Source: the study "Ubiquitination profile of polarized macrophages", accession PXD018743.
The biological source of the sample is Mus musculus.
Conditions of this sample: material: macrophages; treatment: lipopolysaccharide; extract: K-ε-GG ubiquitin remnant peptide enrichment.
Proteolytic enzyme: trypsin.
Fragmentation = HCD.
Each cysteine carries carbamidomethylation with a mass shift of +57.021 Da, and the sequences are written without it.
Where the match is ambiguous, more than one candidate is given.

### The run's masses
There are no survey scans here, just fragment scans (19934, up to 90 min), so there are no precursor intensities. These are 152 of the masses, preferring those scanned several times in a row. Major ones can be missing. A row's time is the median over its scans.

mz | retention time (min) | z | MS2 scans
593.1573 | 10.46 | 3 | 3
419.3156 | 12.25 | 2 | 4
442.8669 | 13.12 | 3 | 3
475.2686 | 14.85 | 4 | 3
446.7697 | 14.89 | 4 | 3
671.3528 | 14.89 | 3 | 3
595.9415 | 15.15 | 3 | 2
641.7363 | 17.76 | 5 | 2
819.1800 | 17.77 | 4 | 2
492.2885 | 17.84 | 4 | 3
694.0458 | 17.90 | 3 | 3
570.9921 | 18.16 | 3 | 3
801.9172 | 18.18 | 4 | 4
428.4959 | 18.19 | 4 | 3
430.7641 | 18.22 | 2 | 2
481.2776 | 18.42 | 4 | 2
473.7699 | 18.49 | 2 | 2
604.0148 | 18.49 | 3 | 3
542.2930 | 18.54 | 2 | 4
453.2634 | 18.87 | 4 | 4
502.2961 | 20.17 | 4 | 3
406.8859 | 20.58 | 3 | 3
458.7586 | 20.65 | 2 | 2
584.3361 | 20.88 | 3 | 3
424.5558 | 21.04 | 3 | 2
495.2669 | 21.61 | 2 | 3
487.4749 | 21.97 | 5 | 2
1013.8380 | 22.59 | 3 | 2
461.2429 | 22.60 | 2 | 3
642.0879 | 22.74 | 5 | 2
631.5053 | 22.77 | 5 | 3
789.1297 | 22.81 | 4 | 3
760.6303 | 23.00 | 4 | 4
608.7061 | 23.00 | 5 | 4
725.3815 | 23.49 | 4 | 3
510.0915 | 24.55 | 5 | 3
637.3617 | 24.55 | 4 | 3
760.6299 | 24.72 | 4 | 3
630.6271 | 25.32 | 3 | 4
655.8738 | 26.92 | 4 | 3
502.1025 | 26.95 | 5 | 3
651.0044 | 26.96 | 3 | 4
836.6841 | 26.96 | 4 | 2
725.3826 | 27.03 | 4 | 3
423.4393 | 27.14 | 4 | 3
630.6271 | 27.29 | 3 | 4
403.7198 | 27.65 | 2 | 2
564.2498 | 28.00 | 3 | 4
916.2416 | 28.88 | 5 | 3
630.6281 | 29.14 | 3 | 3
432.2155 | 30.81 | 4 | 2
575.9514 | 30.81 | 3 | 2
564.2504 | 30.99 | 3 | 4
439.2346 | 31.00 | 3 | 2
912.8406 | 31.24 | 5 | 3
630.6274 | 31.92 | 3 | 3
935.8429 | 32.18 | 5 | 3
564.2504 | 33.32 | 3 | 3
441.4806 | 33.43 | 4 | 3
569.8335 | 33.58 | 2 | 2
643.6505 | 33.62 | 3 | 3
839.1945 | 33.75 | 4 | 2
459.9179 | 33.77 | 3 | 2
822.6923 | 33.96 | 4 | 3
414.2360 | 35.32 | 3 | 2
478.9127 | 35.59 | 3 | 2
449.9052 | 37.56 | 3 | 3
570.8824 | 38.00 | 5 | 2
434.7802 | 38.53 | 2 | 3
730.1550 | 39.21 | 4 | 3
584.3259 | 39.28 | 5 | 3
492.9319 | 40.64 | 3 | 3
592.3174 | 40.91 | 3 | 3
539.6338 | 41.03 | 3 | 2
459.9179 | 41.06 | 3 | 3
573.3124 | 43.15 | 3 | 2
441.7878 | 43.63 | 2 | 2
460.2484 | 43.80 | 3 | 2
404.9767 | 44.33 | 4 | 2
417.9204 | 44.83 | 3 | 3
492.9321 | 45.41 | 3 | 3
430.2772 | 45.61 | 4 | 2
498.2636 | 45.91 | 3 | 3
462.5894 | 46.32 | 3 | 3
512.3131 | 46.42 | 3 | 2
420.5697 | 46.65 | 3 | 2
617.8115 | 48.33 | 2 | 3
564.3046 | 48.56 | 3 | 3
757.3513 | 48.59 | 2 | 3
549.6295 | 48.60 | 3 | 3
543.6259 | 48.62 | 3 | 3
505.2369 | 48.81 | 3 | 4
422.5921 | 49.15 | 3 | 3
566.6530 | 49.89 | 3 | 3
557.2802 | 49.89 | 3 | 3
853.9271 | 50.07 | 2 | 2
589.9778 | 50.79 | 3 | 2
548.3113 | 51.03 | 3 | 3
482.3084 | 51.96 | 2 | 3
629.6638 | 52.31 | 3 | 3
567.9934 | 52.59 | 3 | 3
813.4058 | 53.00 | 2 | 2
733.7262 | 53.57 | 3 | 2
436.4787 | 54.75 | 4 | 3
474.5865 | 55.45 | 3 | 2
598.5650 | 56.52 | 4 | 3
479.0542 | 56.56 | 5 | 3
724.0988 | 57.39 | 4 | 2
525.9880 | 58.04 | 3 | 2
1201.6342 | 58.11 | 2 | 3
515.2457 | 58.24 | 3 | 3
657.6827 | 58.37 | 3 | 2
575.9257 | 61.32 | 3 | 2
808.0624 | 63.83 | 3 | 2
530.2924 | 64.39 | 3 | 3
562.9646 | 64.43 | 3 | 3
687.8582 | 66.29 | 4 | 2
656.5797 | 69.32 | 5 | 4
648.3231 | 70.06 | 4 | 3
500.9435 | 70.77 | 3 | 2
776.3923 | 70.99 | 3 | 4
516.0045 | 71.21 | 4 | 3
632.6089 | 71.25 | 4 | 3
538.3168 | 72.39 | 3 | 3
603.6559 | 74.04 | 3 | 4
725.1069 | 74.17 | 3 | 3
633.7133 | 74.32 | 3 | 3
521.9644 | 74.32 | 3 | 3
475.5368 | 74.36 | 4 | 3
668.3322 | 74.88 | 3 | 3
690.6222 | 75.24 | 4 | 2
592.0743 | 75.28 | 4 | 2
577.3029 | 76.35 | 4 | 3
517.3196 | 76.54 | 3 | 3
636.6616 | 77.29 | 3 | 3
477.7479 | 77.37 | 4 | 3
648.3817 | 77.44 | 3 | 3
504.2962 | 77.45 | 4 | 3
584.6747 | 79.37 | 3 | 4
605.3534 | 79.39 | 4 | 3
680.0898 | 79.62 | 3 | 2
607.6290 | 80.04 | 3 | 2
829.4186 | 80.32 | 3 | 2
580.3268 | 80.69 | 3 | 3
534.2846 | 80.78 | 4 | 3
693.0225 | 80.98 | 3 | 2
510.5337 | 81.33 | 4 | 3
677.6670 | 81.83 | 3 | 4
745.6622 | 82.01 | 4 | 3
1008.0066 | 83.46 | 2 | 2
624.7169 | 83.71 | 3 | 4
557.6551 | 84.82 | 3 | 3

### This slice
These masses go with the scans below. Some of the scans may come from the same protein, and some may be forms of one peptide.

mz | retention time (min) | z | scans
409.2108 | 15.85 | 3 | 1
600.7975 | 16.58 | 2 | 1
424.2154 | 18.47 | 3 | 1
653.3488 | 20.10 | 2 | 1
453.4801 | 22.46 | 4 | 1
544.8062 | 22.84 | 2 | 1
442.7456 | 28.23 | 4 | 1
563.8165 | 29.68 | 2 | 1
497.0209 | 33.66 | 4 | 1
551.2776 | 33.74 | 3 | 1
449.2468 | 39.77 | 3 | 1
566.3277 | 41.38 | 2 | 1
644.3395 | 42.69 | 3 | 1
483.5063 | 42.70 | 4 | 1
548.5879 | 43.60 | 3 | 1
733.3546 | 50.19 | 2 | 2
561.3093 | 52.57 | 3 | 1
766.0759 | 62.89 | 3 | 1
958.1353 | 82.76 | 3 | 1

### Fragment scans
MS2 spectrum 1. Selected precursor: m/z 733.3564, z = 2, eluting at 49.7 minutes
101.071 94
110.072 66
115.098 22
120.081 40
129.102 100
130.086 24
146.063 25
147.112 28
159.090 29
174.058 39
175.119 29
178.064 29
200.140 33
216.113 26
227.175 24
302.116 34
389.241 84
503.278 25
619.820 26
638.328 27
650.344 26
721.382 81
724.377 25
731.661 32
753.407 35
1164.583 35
Best match: (+42.01)-MQSNK(+114.04)AFNLEK - 0.99
From: Non-POU domain-containing octamer-binding protein (Nono, Q99K48)
Ion assignments: y1 = 147.112, y3 = 389.241, y4 = 503.278, y5 = 650.344, y6 = 721.382, y9 = 1164.583, b1 = 174.058, b2 = 302.116, y1-H2O = 129.102, y1-NH3 = 130.086, y10-NH3^2+ = 638.328, a1 = 146.063, imm. Q = 101.071, imm. F = 120.081

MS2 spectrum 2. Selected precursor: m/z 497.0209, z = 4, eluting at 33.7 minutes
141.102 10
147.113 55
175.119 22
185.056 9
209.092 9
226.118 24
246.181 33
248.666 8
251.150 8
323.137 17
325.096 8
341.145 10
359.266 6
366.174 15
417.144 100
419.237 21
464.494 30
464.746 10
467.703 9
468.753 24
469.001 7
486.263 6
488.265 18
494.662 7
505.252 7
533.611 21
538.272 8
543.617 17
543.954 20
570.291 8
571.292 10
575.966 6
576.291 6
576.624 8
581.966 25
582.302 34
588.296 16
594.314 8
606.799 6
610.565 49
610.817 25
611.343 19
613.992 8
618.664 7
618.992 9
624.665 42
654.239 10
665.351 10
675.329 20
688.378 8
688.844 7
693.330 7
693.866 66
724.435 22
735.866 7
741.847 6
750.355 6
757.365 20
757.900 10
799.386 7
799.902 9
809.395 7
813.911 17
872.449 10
Best match: LKDNKPCYK(+114.04)LDHIVK - 0.95
From: Pescadillo homolog (Pes1, Q9EQ61)
Ion assignments: y1 = 147.113, y2 = 246.181, y3 = 359.266, y4^2+ = 248.666, y5 = 611.343, y6 = 724.435, y10^2+ = 693.866, y11^2+ = 757.900, y12^3+ = 543.617, y13^2+ = 872.449, y13^3+ = 581.966, y14^3+ = 624.665, y14^4+ = 468.753, b12^2+ = 813.911, y5-NH3 = 594.314, internal LDH = 366.174, y14^4+ 13C = 469.001, y12^3+ 13C = 543.954, y13^3+ 13C = 582.302

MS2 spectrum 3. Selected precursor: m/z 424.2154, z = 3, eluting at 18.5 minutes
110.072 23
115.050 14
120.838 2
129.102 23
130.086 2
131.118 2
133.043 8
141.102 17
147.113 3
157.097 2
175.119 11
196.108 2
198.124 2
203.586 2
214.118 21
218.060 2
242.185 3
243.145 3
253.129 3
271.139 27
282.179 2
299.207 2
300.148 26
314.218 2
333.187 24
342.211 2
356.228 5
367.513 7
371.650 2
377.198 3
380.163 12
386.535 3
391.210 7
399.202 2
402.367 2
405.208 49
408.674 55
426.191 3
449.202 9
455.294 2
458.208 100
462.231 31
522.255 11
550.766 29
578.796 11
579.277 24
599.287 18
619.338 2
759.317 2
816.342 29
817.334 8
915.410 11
Best match: LK(+114.04)VGCHESAR - 0.99
From: NF-kappa-B essential modulator (Ikbkg, O88522)
Ion assignments: y1 = 175.119, y3 = 333.187, y4 = 462.231, y5 = 599.287, y5^2+ = 300.148, y6 = 759.317, y6^2+ = 380.163, y7 = 816.342, y7^2+ = 408.674, y8 = 915.410, y8^2+ = 458.208, y9^2+ = 579.277, b2 = 356.228, b3 = 455.294, b6^2+ = 405.208, y6-NH3^2+ = 371.650, y8-H2O^2+ = 449.202, internal VG-CO = 129.102, internal VG = 157.097, internal GC = 218.060, internal K(+114.04)V-CO = 314.218, internal K(+114.04)V = 342.211, imm. H = 110.072, imm. C(cam) = 133.043

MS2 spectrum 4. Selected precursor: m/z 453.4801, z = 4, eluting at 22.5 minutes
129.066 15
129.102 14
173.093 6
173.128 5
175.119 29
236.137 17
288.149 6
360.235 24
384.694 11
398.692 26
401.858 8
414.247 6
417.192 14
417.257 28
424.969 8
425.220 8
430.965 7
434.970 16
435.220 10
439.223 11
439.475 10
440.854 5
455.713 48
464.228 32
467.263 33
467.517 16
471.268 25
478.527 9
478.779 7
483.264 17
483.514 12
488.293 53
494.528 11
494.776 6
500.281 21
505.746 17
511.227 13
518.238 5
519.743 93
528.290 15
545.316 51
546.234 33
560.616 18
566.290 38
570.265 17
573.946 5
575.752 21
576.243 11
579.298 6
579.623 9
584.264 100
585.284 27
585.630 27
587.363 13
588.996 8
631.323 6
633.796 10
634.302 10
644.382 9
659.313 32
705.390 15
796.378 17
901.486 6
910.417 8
Best match: RMEELHNQEVQK(+114.04)R - 0.99
From: Non-POU domain-containing octamer-binding protein (Nono, Q99K48)
Ion assignments: y1 = 175.119, y2 = 417.257, y3 = 545.316, y4 = 644.382, y6 = 901.486, b2 = 288.149, b3 = 417.192, b4 = 546.234, b5 = 659.313, b6 = 796.378, b6^2+ = 398.692, b7 = 910.417, b7^2+ = 455.713, b8^2+ = 519.743, b9^2+ = 584.264, b10^2+ = 633.796, y3-NH3 = 528.290, b8-NH3^2+ = 511.227, b9-NH3^2+ = 575.752, a4 = 518.238, a5 = 631.323, b10^2+ 13C = 634.302

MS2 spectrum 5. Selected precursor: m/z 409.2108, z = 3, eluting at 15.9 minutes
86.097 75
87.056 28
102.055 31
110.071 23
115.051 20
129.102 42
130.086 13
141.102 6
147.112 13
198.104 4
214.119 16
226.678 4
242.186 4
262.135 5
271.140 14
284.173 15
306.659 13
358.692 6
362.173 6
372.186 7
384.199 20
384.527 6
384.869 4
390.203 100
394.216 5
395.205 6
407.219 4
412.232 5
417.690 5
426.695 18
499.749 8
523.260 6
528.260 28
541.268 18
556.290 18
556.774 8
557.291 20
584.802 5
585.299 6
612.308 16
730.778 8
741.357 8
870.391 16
Best match: LK(+114.04)EEAEQHK - 0.99
From: NF-kappa-B essential modulator (Ikbkg, O88522)
Ion assignments: y1 = 147.112, y2 = 284.173, y3 = 412.232, y4 = 541.268, y4^2+ = 271.140, y5 = 612.308, y5^2+ = 306.659, y6 = 741.357, y7 = 870.391, y8^2+ = 556.774, y1-H2O = 129.102, y1-NH3 = 130.086, y3-NH3 = 395.205, y3-NH3^2+ = 198.104, y4-H2O = 523.260, y4-H2O^2+ = 262.135, y6-H2O^2+ = 362.173, y7-H2O^2+ = 426.695, internal K(+114.04)E = 372.186, imm. L/I = 86.097, imm. E = 102.055, imm. H = 110.071

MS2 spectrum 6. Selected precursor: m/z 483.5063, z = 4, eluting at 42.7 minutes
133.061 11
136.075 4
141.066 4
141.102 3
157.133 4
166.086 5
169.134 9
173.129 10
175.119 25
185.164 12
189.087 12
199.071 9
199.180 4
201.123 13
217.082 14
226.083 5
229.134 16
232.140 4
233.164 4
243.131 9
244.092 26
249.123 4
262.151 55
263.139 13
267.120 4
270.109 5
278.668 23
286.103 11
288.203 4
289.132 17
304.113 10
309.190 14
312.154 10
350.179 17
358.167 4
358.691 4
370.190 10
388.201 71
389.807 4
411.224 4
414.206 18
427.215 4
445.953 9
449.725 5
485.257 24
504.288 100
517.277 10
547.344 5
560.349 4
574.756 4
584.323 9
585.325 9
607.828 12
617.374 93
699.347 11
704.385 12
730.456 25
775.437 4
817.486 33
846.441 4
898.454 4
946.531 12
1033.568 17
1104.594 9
Best match: CKVPVDQASESLLK(+114.04)SR - 0.99
From: Guanine nucleotide-binding protein-like 3-like protein (Gnl3l, Q6PGG6)
Ion assignments: y1 = 175.119, y2 = 262.151, y3 = 504.288, y4 = 617.374, y4^2+ = 309.190, y5 = 730.456, y6 = 817.486, y7 = 946.531, y8 = 1033.568, y8^2+ = 517.277, y9 = 1104.594, b2 = 289.132, b3 = 388.201, b4 = 485.257, b4^2+ = 243.131, b5 = 584.323, b6 = 699.347, b6^2+ = 350.179, b7^2+ = 414.206, b8 = 898.454, b8^2+ = 449.725, y10-H2O^2+ = 607.828, b3-H2O = 370.190, internal SL-CO = 173.129, internal SE-CO = 189.087, internal SE-H2O = 199.071, internal SL = 201.123, internal SE = 217.082, internal DQ = 244.092, internal SES-H2O = 286.103, internal SES = 304.113, internal PVD = 312.154, internal VPVD = 411.224

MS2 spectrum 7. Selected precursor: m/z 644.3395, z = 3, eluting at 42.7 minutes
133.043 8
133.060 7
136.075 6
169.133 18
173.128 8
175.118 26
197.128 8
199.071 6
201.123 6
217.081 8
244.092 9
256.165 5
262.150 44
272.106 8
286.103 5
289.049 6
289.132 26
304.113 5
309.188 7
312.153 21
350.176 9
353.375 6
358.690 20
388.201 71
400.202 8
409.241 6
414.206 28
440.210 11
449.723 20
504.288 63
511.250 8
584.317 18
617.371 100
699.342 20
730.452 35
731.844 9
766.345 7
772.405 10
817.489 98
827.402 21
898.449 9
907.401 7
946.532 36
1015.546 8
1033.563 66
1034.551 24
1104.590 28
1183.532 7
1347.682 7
The same neutral mass as scan 6, in a different charge state and at about the same time. The peaks in common include scan 6's y3, y4, y4^2+, y5, y6, y7, y8 and y9.
Best match: CKVPVDQASESLLK(+114.04)SR - 0.99
From: Guanine nucleotide-binding protein-like 3-like protein (Gnl3l, Q6PGG6)
Ion assignments: y1 = 175.118, y2 = 262.150, y3 = 504.288, y4 = 617.371, y4^2+ = 309.188, y5 = 730.452, y6 = 817.489, y6^2+ = 409.241, y7 = 946.532, y8 = 1033.563, y9 = 1104.590, y11 = 1347.682, y13^2+ = 772.405, b2 = 289.132, b3 = 388.201, b5 = 584.317, b6 = 699.342, b6^2+ = 350.176, b7 = 827.402, b7^2+ = 414.206, b8 = 898.449, b8^2+ = 449.723, y8-H2O = 1015.546, b2-NH3 = 272.106, b11-H2O = 1183.532, a1 = 133.043, internal VP-CO = 169.133, internal SL-CO = 173.128, internal VP = 197.128, internal SE-H2O = 199.071, internal SL = 201.123, internal SE = 217.081, internal DQ = 244.092, internal SES-H2O = 286.103, internal SES = 304.113, internal PVD = 312.153, internal PVDQ = 440.210, internal PVDQA = 511.250

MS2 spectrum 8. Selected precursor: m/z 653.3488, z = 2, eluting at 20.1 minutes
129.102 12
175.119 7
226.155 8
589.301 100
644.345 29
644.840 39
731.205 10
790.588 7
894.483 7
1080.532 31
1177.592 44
Best match: KPGEK(+114.04)TFTQR - 0.90
From: Non-POU domain-containing octamer-binding protein (Nono, Q99K48)
Ion assignments: y1 = 175.119, y6 = 894.483, y8 = 1080.532, y9 = 1177.592, y9^2+ = 589.301, b2 = 226.155, p-H2O^2+ = 644.345, p-NH3^2+ = 644.840

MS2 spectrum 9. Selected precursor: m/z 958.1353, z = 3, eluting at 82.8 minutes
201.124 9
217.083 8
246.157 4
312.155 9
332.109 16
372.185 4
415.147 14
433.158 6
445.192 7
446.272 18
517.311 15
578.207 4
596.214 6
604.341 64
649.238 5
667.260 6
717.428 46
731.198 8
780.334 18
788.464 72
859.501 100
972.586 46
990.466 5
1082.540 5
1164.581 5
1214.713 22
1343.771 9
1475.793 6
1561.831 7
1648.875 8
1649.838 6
Best match: ISEDTYALDSESSMEK(+114.04)LAALSASLAR - 0.99
From: Pescadillo homolog (Pes1, Q9EQ61)
Ion assignments: y2 = 246.157, y4 = 446.272, y5 = 517.311, y6 = 604.341, y7 = 717.428, y8 = 788.464, y9 = 859.501, y10 = 972.586, y11 = 1214.713, y12 = 1343.771, y14 = 1561.831, y15 = 1648.875, y20^2+ = 1082.540, b2 = 201.124, b4 = 445.192, b7 = 780.334, b3-H2O = 312.155, internal SE = 217.083, internal SED = 332.109, internal EK(+114.04) = 372.185, internal SEDT = 433.158

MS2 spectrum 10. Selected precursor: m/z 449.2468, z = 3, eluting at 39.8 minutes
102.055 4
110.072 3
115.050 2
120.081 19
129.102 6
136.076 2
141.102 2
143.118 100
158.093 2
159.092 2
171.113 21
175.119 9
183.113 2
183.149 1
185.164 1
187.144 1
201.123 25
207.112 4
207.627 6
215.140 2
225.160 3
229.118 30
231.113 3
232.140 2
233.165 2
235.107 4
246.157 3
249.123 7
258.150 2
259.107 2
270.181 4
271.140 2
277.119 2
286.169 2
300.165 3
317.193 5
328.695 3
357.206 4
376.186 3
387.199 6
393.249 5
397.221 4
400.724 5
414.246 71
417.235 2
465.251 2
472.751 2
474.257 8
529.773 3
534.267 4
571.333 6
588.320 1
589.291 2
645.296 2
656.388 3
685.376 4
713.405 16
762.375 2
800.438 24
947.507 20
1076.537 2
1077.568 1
Best match: GIVEFSGK(+114.04)PAAR - 0.99
From: Non-POU domain-containing octamer-binding protein (Nono, Q99K48)
Ion assignments: y1 = 175.119, y2 = 246.157, y3 = 317.193, y4 = 414.246, y4^2+ = 207.627, y5 = 656.388, y5^2+ = 328.695, y6 = 713.405, y6^2+ = 357.206, y7 = 800.438, y7^2+ = 400.724, y8 = 947.507, y8^2+ = 474.257, y9 = 1076.537, y10^2+ = 588.320, b2 = 171.113, b3 = 270.181, y1-NH3 = 158.093, y3-NH3 = 300.165, y4-NH3 = 397.221, y8-H2O^2+ = 465.251, y9-H2O^2+ = 529.773, a2 = 143.118, internal VE-CO = 201.123, internal FS-CO = 207.112, internal VE = 229.118, internal FS = 235.107, internal EF-CO = 249.123, internal EF-H2O = 259.107, internal EF = 277.119, internal VEF = 376.186, internal SGK(+114.04) = 387.199, internal FSGK(+114.04) = 534.267, imm. E = 102.055, imm. F = 120.081

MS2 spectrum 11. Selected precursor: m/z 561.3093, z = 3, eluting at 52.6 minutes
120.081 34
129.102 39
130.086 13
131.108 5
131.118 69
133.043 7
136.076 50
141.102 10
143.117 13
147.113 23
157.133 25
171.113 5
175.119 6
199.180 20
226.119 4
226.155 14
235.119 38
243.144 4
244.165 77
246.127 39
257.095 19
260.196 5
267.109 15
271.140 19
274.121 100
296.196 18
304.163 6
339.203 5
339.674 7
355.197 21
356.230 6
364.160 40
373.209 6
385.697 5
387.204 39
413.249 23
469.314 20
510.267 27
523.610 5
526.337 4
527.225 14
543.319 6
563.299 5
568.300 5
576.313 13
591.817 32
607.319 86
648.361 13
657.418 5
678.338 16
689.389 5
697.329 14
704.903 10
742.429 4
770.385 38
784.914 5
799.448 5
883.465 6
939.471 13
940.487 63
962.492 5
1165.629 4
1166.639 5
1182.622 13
Best match: LCILK(+114.04)GIYPHEPK - 0.99
From: Pescadillo homolog (Pes1, Q9EQ61)
Ion assignments: y1 = 147.113, y2 = 244.165, y3 = 373.209, y4 = 510.267, y5 = 607.319, y5^2+ = 304.163, y6 = 770.385, y6^2+ = 385.697, y7 = 883.465, y8 = 940.487, y9 = 1182.622, y9^2+ = 591.817, y10^2+ = 648.361, y11^2+ = 704.903, y12^2+ = 784.914, y12^3+ = 523.610, b2 = 274.121, b3 = 387.204, b5 = 742.429, b6 = 799.448, y1-H2O = 129.102, y1-NH3 = 130.086, y2-H2O = 226.155, y3-H2O = 355.197, a2 = 246.127, internal GI-CO = 143.117, internal GI = 171.113, internal PH = 235.119, internal HE = 267.109, internal LK(+114.04) = 356.230, internal PHE = 364.160, internal LK(+114.04)G = 413.249, internal ILK(+114.04) = 469.314, internal ILK(+114.04)G = 526.337, internal YPHE = 527.225, internal K(+114.04)GIY = 576.313, imm. C(cam) = 133.043, imm. Y = 136.076

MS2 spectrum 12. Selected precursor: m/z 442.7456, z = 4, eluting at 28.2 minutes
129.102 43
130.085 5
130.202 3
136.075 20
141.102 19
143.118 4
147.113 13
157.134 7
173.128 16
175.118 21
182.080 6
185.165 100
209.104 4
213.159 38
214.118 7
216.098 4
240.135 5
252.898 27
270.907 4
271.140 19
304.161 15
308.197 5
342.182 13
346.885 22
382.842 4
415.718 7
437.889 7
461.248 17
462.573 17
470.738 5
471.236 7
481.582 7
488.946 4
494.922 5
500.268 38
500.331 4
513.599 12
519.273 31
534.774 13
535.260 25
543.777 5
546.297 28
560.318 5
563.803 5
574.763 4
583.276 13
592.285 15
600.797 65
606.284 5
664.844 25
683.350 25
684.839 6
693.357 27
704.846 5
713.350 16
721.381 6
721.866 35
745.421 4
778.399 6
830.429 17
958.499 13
Best match: LVIK(+114.04)NQQFHK(+114.04)ER - 0.90
From: Non-POU domain-containing octamer-binding protein (Nono, Q99K48)
Ion assignments: y1 = 175.118, y2 = 304.161, y3 = 546.297, y4 = 683.350, y4^2+ = 342.182, y5 = 830.429, y5^2+ = 415.718, y6 = 958.499, y7^2+ = 543.777, y8^2+ = 600.797, y9^2+ = 721.866, y9^3+ = 481.582, y10^2+ = 778.399, y10^3+ = 519.273, b2 = 213.159, b10^3+ = 488.946, y6-H2O^2+ = 470.738, y6-NH3^2+ = 471.236, y7-H2O^2+ = 534.774, y7-NH3^2+ = 535.260, y8-NH3^2+ = 592.285, y9-NH3^2+ = 713.350, a2 = 185.165

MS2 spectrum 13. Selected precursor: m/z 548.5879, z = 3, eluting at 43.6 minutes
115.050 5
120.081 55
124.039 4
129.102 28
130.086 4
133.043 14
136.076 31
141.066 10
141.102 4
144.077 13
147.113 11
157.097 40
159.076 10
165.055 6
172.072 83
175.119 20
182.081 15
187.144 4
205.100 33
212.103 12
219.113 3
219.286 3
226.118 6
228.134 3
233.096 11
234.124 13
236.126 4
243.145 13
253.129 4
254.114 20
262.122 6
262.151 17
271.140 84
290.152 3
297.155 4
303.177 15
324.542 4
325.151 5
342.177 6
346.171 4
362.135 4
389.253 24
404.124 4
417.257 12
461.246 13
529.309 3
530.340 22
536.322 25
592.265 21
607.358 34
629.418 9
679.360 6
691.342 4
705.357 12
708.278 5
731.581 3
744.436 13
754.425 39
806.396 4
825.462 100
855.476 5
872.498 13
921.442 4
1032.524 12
Best match: TMESYCQDVLK(+114.04)R - 0.99
From: Guanine nucleotide-binding protein-like 3-like protein (Gnl3l, Q6PGG6)
Ion assignments: y1 = 175.119, y2 = 417.257, y3 = 530.340, y4 = 629.418, y5 = 744.436, y6 = 872.498, y7 = 1032.524, b2 = 233.096, b3 = 362.135, y6-NH3 = 855.476, a2 = 205.100, imm. C(cam) = 133.043, imm. Y = 136.076

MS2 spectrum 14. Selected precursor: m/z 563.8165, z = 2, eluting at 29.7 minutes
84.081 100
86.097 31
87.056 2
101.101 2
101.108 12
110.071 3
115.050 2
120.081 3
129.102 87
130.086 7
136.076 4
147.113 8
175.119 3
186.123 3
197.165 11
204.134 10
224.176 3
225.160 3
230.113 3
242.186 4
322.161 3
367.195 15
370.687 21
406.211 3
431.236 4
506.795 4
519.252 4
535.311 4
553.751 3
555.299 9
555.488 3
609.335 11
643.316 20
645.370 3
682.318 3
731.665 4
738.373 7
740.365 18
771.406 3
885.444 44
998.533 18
Best match: KLFEK(+114.04)YGK - 0.99
From: Non-POU domain-containing octamer-binding protein (Nono, Q99K48)
Ion assignments: y1 = 147.113, y2 = 204.134, y3 = 367.195, y4 = 609.335, y5 = 738.373, y6 = 885.444, y7 = 998.533, b2 = 242.186, y1-H2O = 129.102, y1-NH3 = 130.086, y2-H2O = 186.123, b2-H2O = 224.176, b2-NH3 = 225.160, a1 = 101.108, p-NH3^2+ = 555.299, internal FEK(+114.04) = 519.252, internal FEK(+114.04)Y = 682.318, imm. K-NH3 = 84.081, imm. L/I = 86.097, imm. F = 120.081, imm. Y = 136.076

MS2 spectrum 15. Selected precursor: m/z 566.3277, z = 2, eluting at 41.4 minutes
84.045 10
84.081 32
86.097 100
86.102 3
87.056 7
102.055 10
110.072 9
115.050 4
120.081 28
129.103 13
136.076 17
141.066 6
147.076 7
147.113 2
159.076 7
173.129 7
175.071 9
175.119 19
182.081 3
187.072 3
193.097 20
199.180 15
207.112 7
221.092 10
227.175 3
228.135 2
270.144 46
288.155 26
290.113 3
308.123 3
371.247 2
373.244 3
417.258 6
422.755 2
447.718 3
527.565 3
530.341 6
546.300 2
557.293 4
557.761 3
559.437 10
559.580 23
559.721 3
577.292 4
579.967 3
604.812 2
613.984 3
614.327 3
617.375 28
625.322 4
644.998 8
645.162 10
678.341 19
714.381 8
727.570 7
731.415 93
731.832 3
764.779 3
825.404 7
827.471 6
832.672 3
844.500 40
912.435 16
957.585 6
Best match: SSLINSLK(+114.04)R - 0.99
From: Guanine nucleotide-binding protein-like 3-like protein (Gnl3l, Q6PGG6)
Ion assignments: y1 = 175.119, y2 = 417.258, y3 = 530.341, y4 = 617.375, y5 = 731.415, y6 = 844.500, y6^2+ = 422.755, y7 = 957.585, b2 = 175.071, b3 = 288.155, y6-NH3 = 827.471, b3-H2O = 270.144, a2 = 147.076, internal LI-CO = 199.180, internal LI = 227.175, internal IN = 228.135, imm. L/I = 86.097, imm. N = 87.056

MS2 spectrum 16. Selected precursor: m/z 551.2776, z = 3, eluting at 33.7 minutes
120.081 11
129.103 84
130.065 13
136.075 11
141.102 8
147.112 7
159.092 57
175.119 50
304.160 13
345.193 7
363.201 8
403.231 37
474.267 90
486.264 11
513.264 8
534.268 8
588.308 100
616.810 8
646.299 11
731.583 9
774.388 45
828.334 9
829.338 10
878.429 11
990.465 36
Best match: KAYGK(+114.04)SEWNAVER - 0.98
From: Pescadillo homolog (Pes1, Q9EQ61)
Ion assignments: y1 = 175.119, y2 = 304.160, y3 = 403.231, y4 = 474.267, y5 = 588.308, y6 = 774.388, y8 = 990.465, y9^2+ = 616.810, b3 = 363.201, b7 = 878.429, b3-H2O = 345.193, internal AYGK(+114.04) = 534.268, imm. Y = 136.075, imm. W = 159.092

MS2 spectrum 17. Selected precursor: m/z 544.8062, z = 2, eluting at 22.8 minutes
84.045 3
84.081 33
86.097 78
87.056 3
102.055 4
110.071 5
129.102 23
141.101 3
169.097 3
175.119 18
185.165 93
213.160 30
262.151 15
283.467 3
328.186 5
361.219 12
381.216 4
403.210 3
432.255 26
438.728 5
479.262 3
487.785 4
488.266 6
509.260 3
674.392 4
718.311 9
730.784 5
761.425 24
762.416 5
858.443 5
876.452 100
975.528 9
Best match: LVDSK(+114.04)AVSR - 0.99
From: ETS-related transcription factor Elf-1 (Elf1, Q60775)
Ion assignments: y1 = 175.119, y2 = 262.151, y3 = 361.219, y4 = 432.255, y5 = 674.392, y6 = 761.425, y6^2+ = 381.216, y7 = 876.452, y7^2+ = 438.728, y8 = 975.528, y8^2+ = 488.266, b2 = 213.160, b3 = 328.186, y7-H2O = 858.443, y8-H2O^2+ = 479.262, a2 = 185.165, imm. L/I = 86.097

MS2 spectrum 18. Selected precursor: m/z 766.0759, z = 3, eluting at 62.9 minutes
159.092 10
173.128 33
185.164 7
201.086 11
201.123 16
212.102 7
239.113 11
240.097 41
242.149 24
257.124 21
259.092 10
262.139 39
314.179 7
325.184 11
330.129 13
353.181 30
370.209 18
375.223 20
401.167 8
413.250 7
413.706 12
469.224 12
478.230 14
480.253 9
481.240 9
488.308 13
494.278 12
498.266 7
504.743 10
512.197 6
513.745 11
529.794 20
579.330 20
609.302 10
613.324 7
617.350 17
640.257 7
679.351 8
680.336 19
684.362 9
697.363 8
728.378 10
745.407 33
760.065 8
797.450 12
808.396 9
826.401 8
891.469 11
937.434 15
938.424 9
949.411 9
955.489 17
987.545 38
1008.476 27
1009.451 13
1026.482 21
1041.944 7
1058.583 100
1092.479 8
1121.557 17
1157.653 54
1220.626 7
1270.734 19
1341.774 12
Best match: QQLQQAEEALVAK(+114.04)QELIDK - 0.99
From: NF-kappa-B essential modulator (Ikbkg, O88522)
Ion assignments: y2 = 262.139, y3 = 375.223, y4 = 488.308, y5 = 617.350, y6 = 745.407, y7 = 987.545, y7^2+ = 494.278, y8 = 1058.583, y8^2+ = 529.794, y9 = 1157.653, y9^2+ = 579.330, y10 = 1270.734, y11 = 1341.774, b2 = 257.124, b3 = 370.209, b4 = 498.266, b6 = 697.363, b7 = 826.401, b9 = 1026.482, y6-NH3 = 728.378, y15-NH3^2+ = 891.469, y16-NH3^2+ = 955.489, b2-H2O = 239.113, b2-NH3 = 240.097, b3-NH3 = 353.181, b4-H2O = 480.253, b4-NH3 = 481.240, b5-NH3 = 609.302, b6-H2O = 679.351, b6-NH3 = 680.336, b7-H2O = 808.396, b8-H2O = 937.434, b8-NH3 = 938.424, b9-H2O = 1008.476, b9-NH3 = 1009.451, b10-H2O = 1121.557, b11-H2O = 1220.626, p-H2O^3+ = 760.065, internal AE = 201.086, internal QL = 242.149, internal EE = 259.092, internal AK(+114.04) = 314.179, internal AEE = 330.129, internal AEEA = 401.167, internal VAK(+114.04) = 413.250

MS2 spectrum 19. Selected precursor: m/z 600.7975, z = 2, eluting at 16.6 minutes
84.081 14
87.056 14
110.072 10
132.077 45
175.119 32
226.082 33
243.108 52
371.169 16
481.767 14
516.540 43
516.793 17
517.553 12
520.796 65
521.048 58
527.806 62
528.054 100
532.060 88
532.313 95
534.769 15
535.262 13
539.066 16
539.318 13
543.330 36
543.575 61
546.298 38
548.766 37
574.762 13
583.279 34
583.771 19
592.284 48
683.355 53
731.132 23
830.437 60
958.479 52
Against scan 12, this peptide measures about 567.37 Da lighter. Shared peaks include that scan's y1, y3, y4, y5 and y6.
Best match: NQQFHK(+114.04)ER - 0.99
From: Non-POU domain-containing octamer-binding protein (Nono, Q99K48)
Ion assignments: y1 = 175.119, y3 = 546.298, y4 = 683.355, y5 = 830.437, y6 = 958.479, b2 = 243.108, b3 = 371.169, y7-H2O^2+ = 534.769, y7-NH3^2+ = 535.262, b2-NH3 = 226.082, a1 = 87.056, p-NH3^2+ = 592.284, imm. H = 110.072

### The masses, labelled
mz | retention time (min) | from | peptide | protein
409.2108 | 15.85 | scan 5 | LK(+114.04)EEAEQHK | Ikbkg
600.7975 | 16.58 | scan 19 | NQQFHK(+114.04)ER | Nono
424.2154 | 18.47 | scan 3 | LK(+114.04)VGCHESAR | Ikbkg
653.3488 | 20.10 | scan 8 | KPGEK(+114.04)TFTQR | Nono
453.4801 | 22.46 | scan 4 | RMEELHNQEVQK(+114.04)R | Nono
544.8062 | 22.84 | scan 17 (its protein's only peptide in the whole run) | LVDSK(+114.04)AVSR | Elf1 (rests on one peptide)
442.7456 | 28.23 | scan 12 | LVIK(+114.04)NQQFHK(+114.04)ER | Nono
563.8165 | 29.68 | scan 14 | KLFEK(+114.04)YGK | Nono
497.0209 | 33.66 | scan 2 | LKDNKPCYK(+114.04)LDHIVK | Pes1
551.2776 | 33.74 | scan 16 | KAYGK(+114.04)SEWNAVER | Pes1
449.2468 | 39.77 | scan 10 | GIVEFSGK(+114.04)PAAR | Nono
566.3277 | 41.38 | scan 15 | SSLINSLK(+114.04)R | Gnl3l
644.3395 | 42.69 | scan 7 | CKVPVDQASESLLK(+114.04)SR | Gnl3l
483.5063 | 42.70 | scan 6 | CKVPVDQASESLLK(+114.04)SR | Gnl3l
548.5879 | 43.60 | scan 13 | TMESYCQDVLK(+114.04)R | Gnl3l
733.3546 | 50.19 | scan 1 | (+42.01)-MQSNK(+114.04)AFNLEK | Nono
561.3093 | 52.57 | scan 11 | LCILK(+114.04)GIYPHEPK | Pes1
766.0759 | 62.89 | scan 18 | QQLQQAEEALVAK(+114.04)QELIDK | Ikbkg
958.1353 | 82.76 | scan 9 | ISEDTYALDSESSMEK(+114.04)LAALSASLAR | Pes1

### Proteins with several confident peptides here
- Scans 1, 4, 8, 10, 12, 14 and 19: 7 peptides of Non-POU domain-containing octamer-binding protein (Nono, Q99K48). These scans cover residues 1-11, 66-75, 94-101, 193-204, 242-253 and 327-339 of its 473 residues.
- Scans 2, 9, 11 and 16: 4 peptides of Pescadillo homolog (Pes1, Q9EQ61). These scans cover residues 37-49, 94-121 and 260-285 of its 584 residues.
- Scans 3, 5 and 18: 3 peptides of NF-kappa-B essential modulator (Ikbkg, O88522). These scans cover residues 258-285 and 336-345 of its 412 residues.
- Scans 6, 7, 13 and 15: 3 peptides of Guanine nucleotide-binding protein-like 3-like protein (Gnl3l, Q6PGG6). These scans cover residues 77-88, 207-222 and 260-268 of its 577 residues.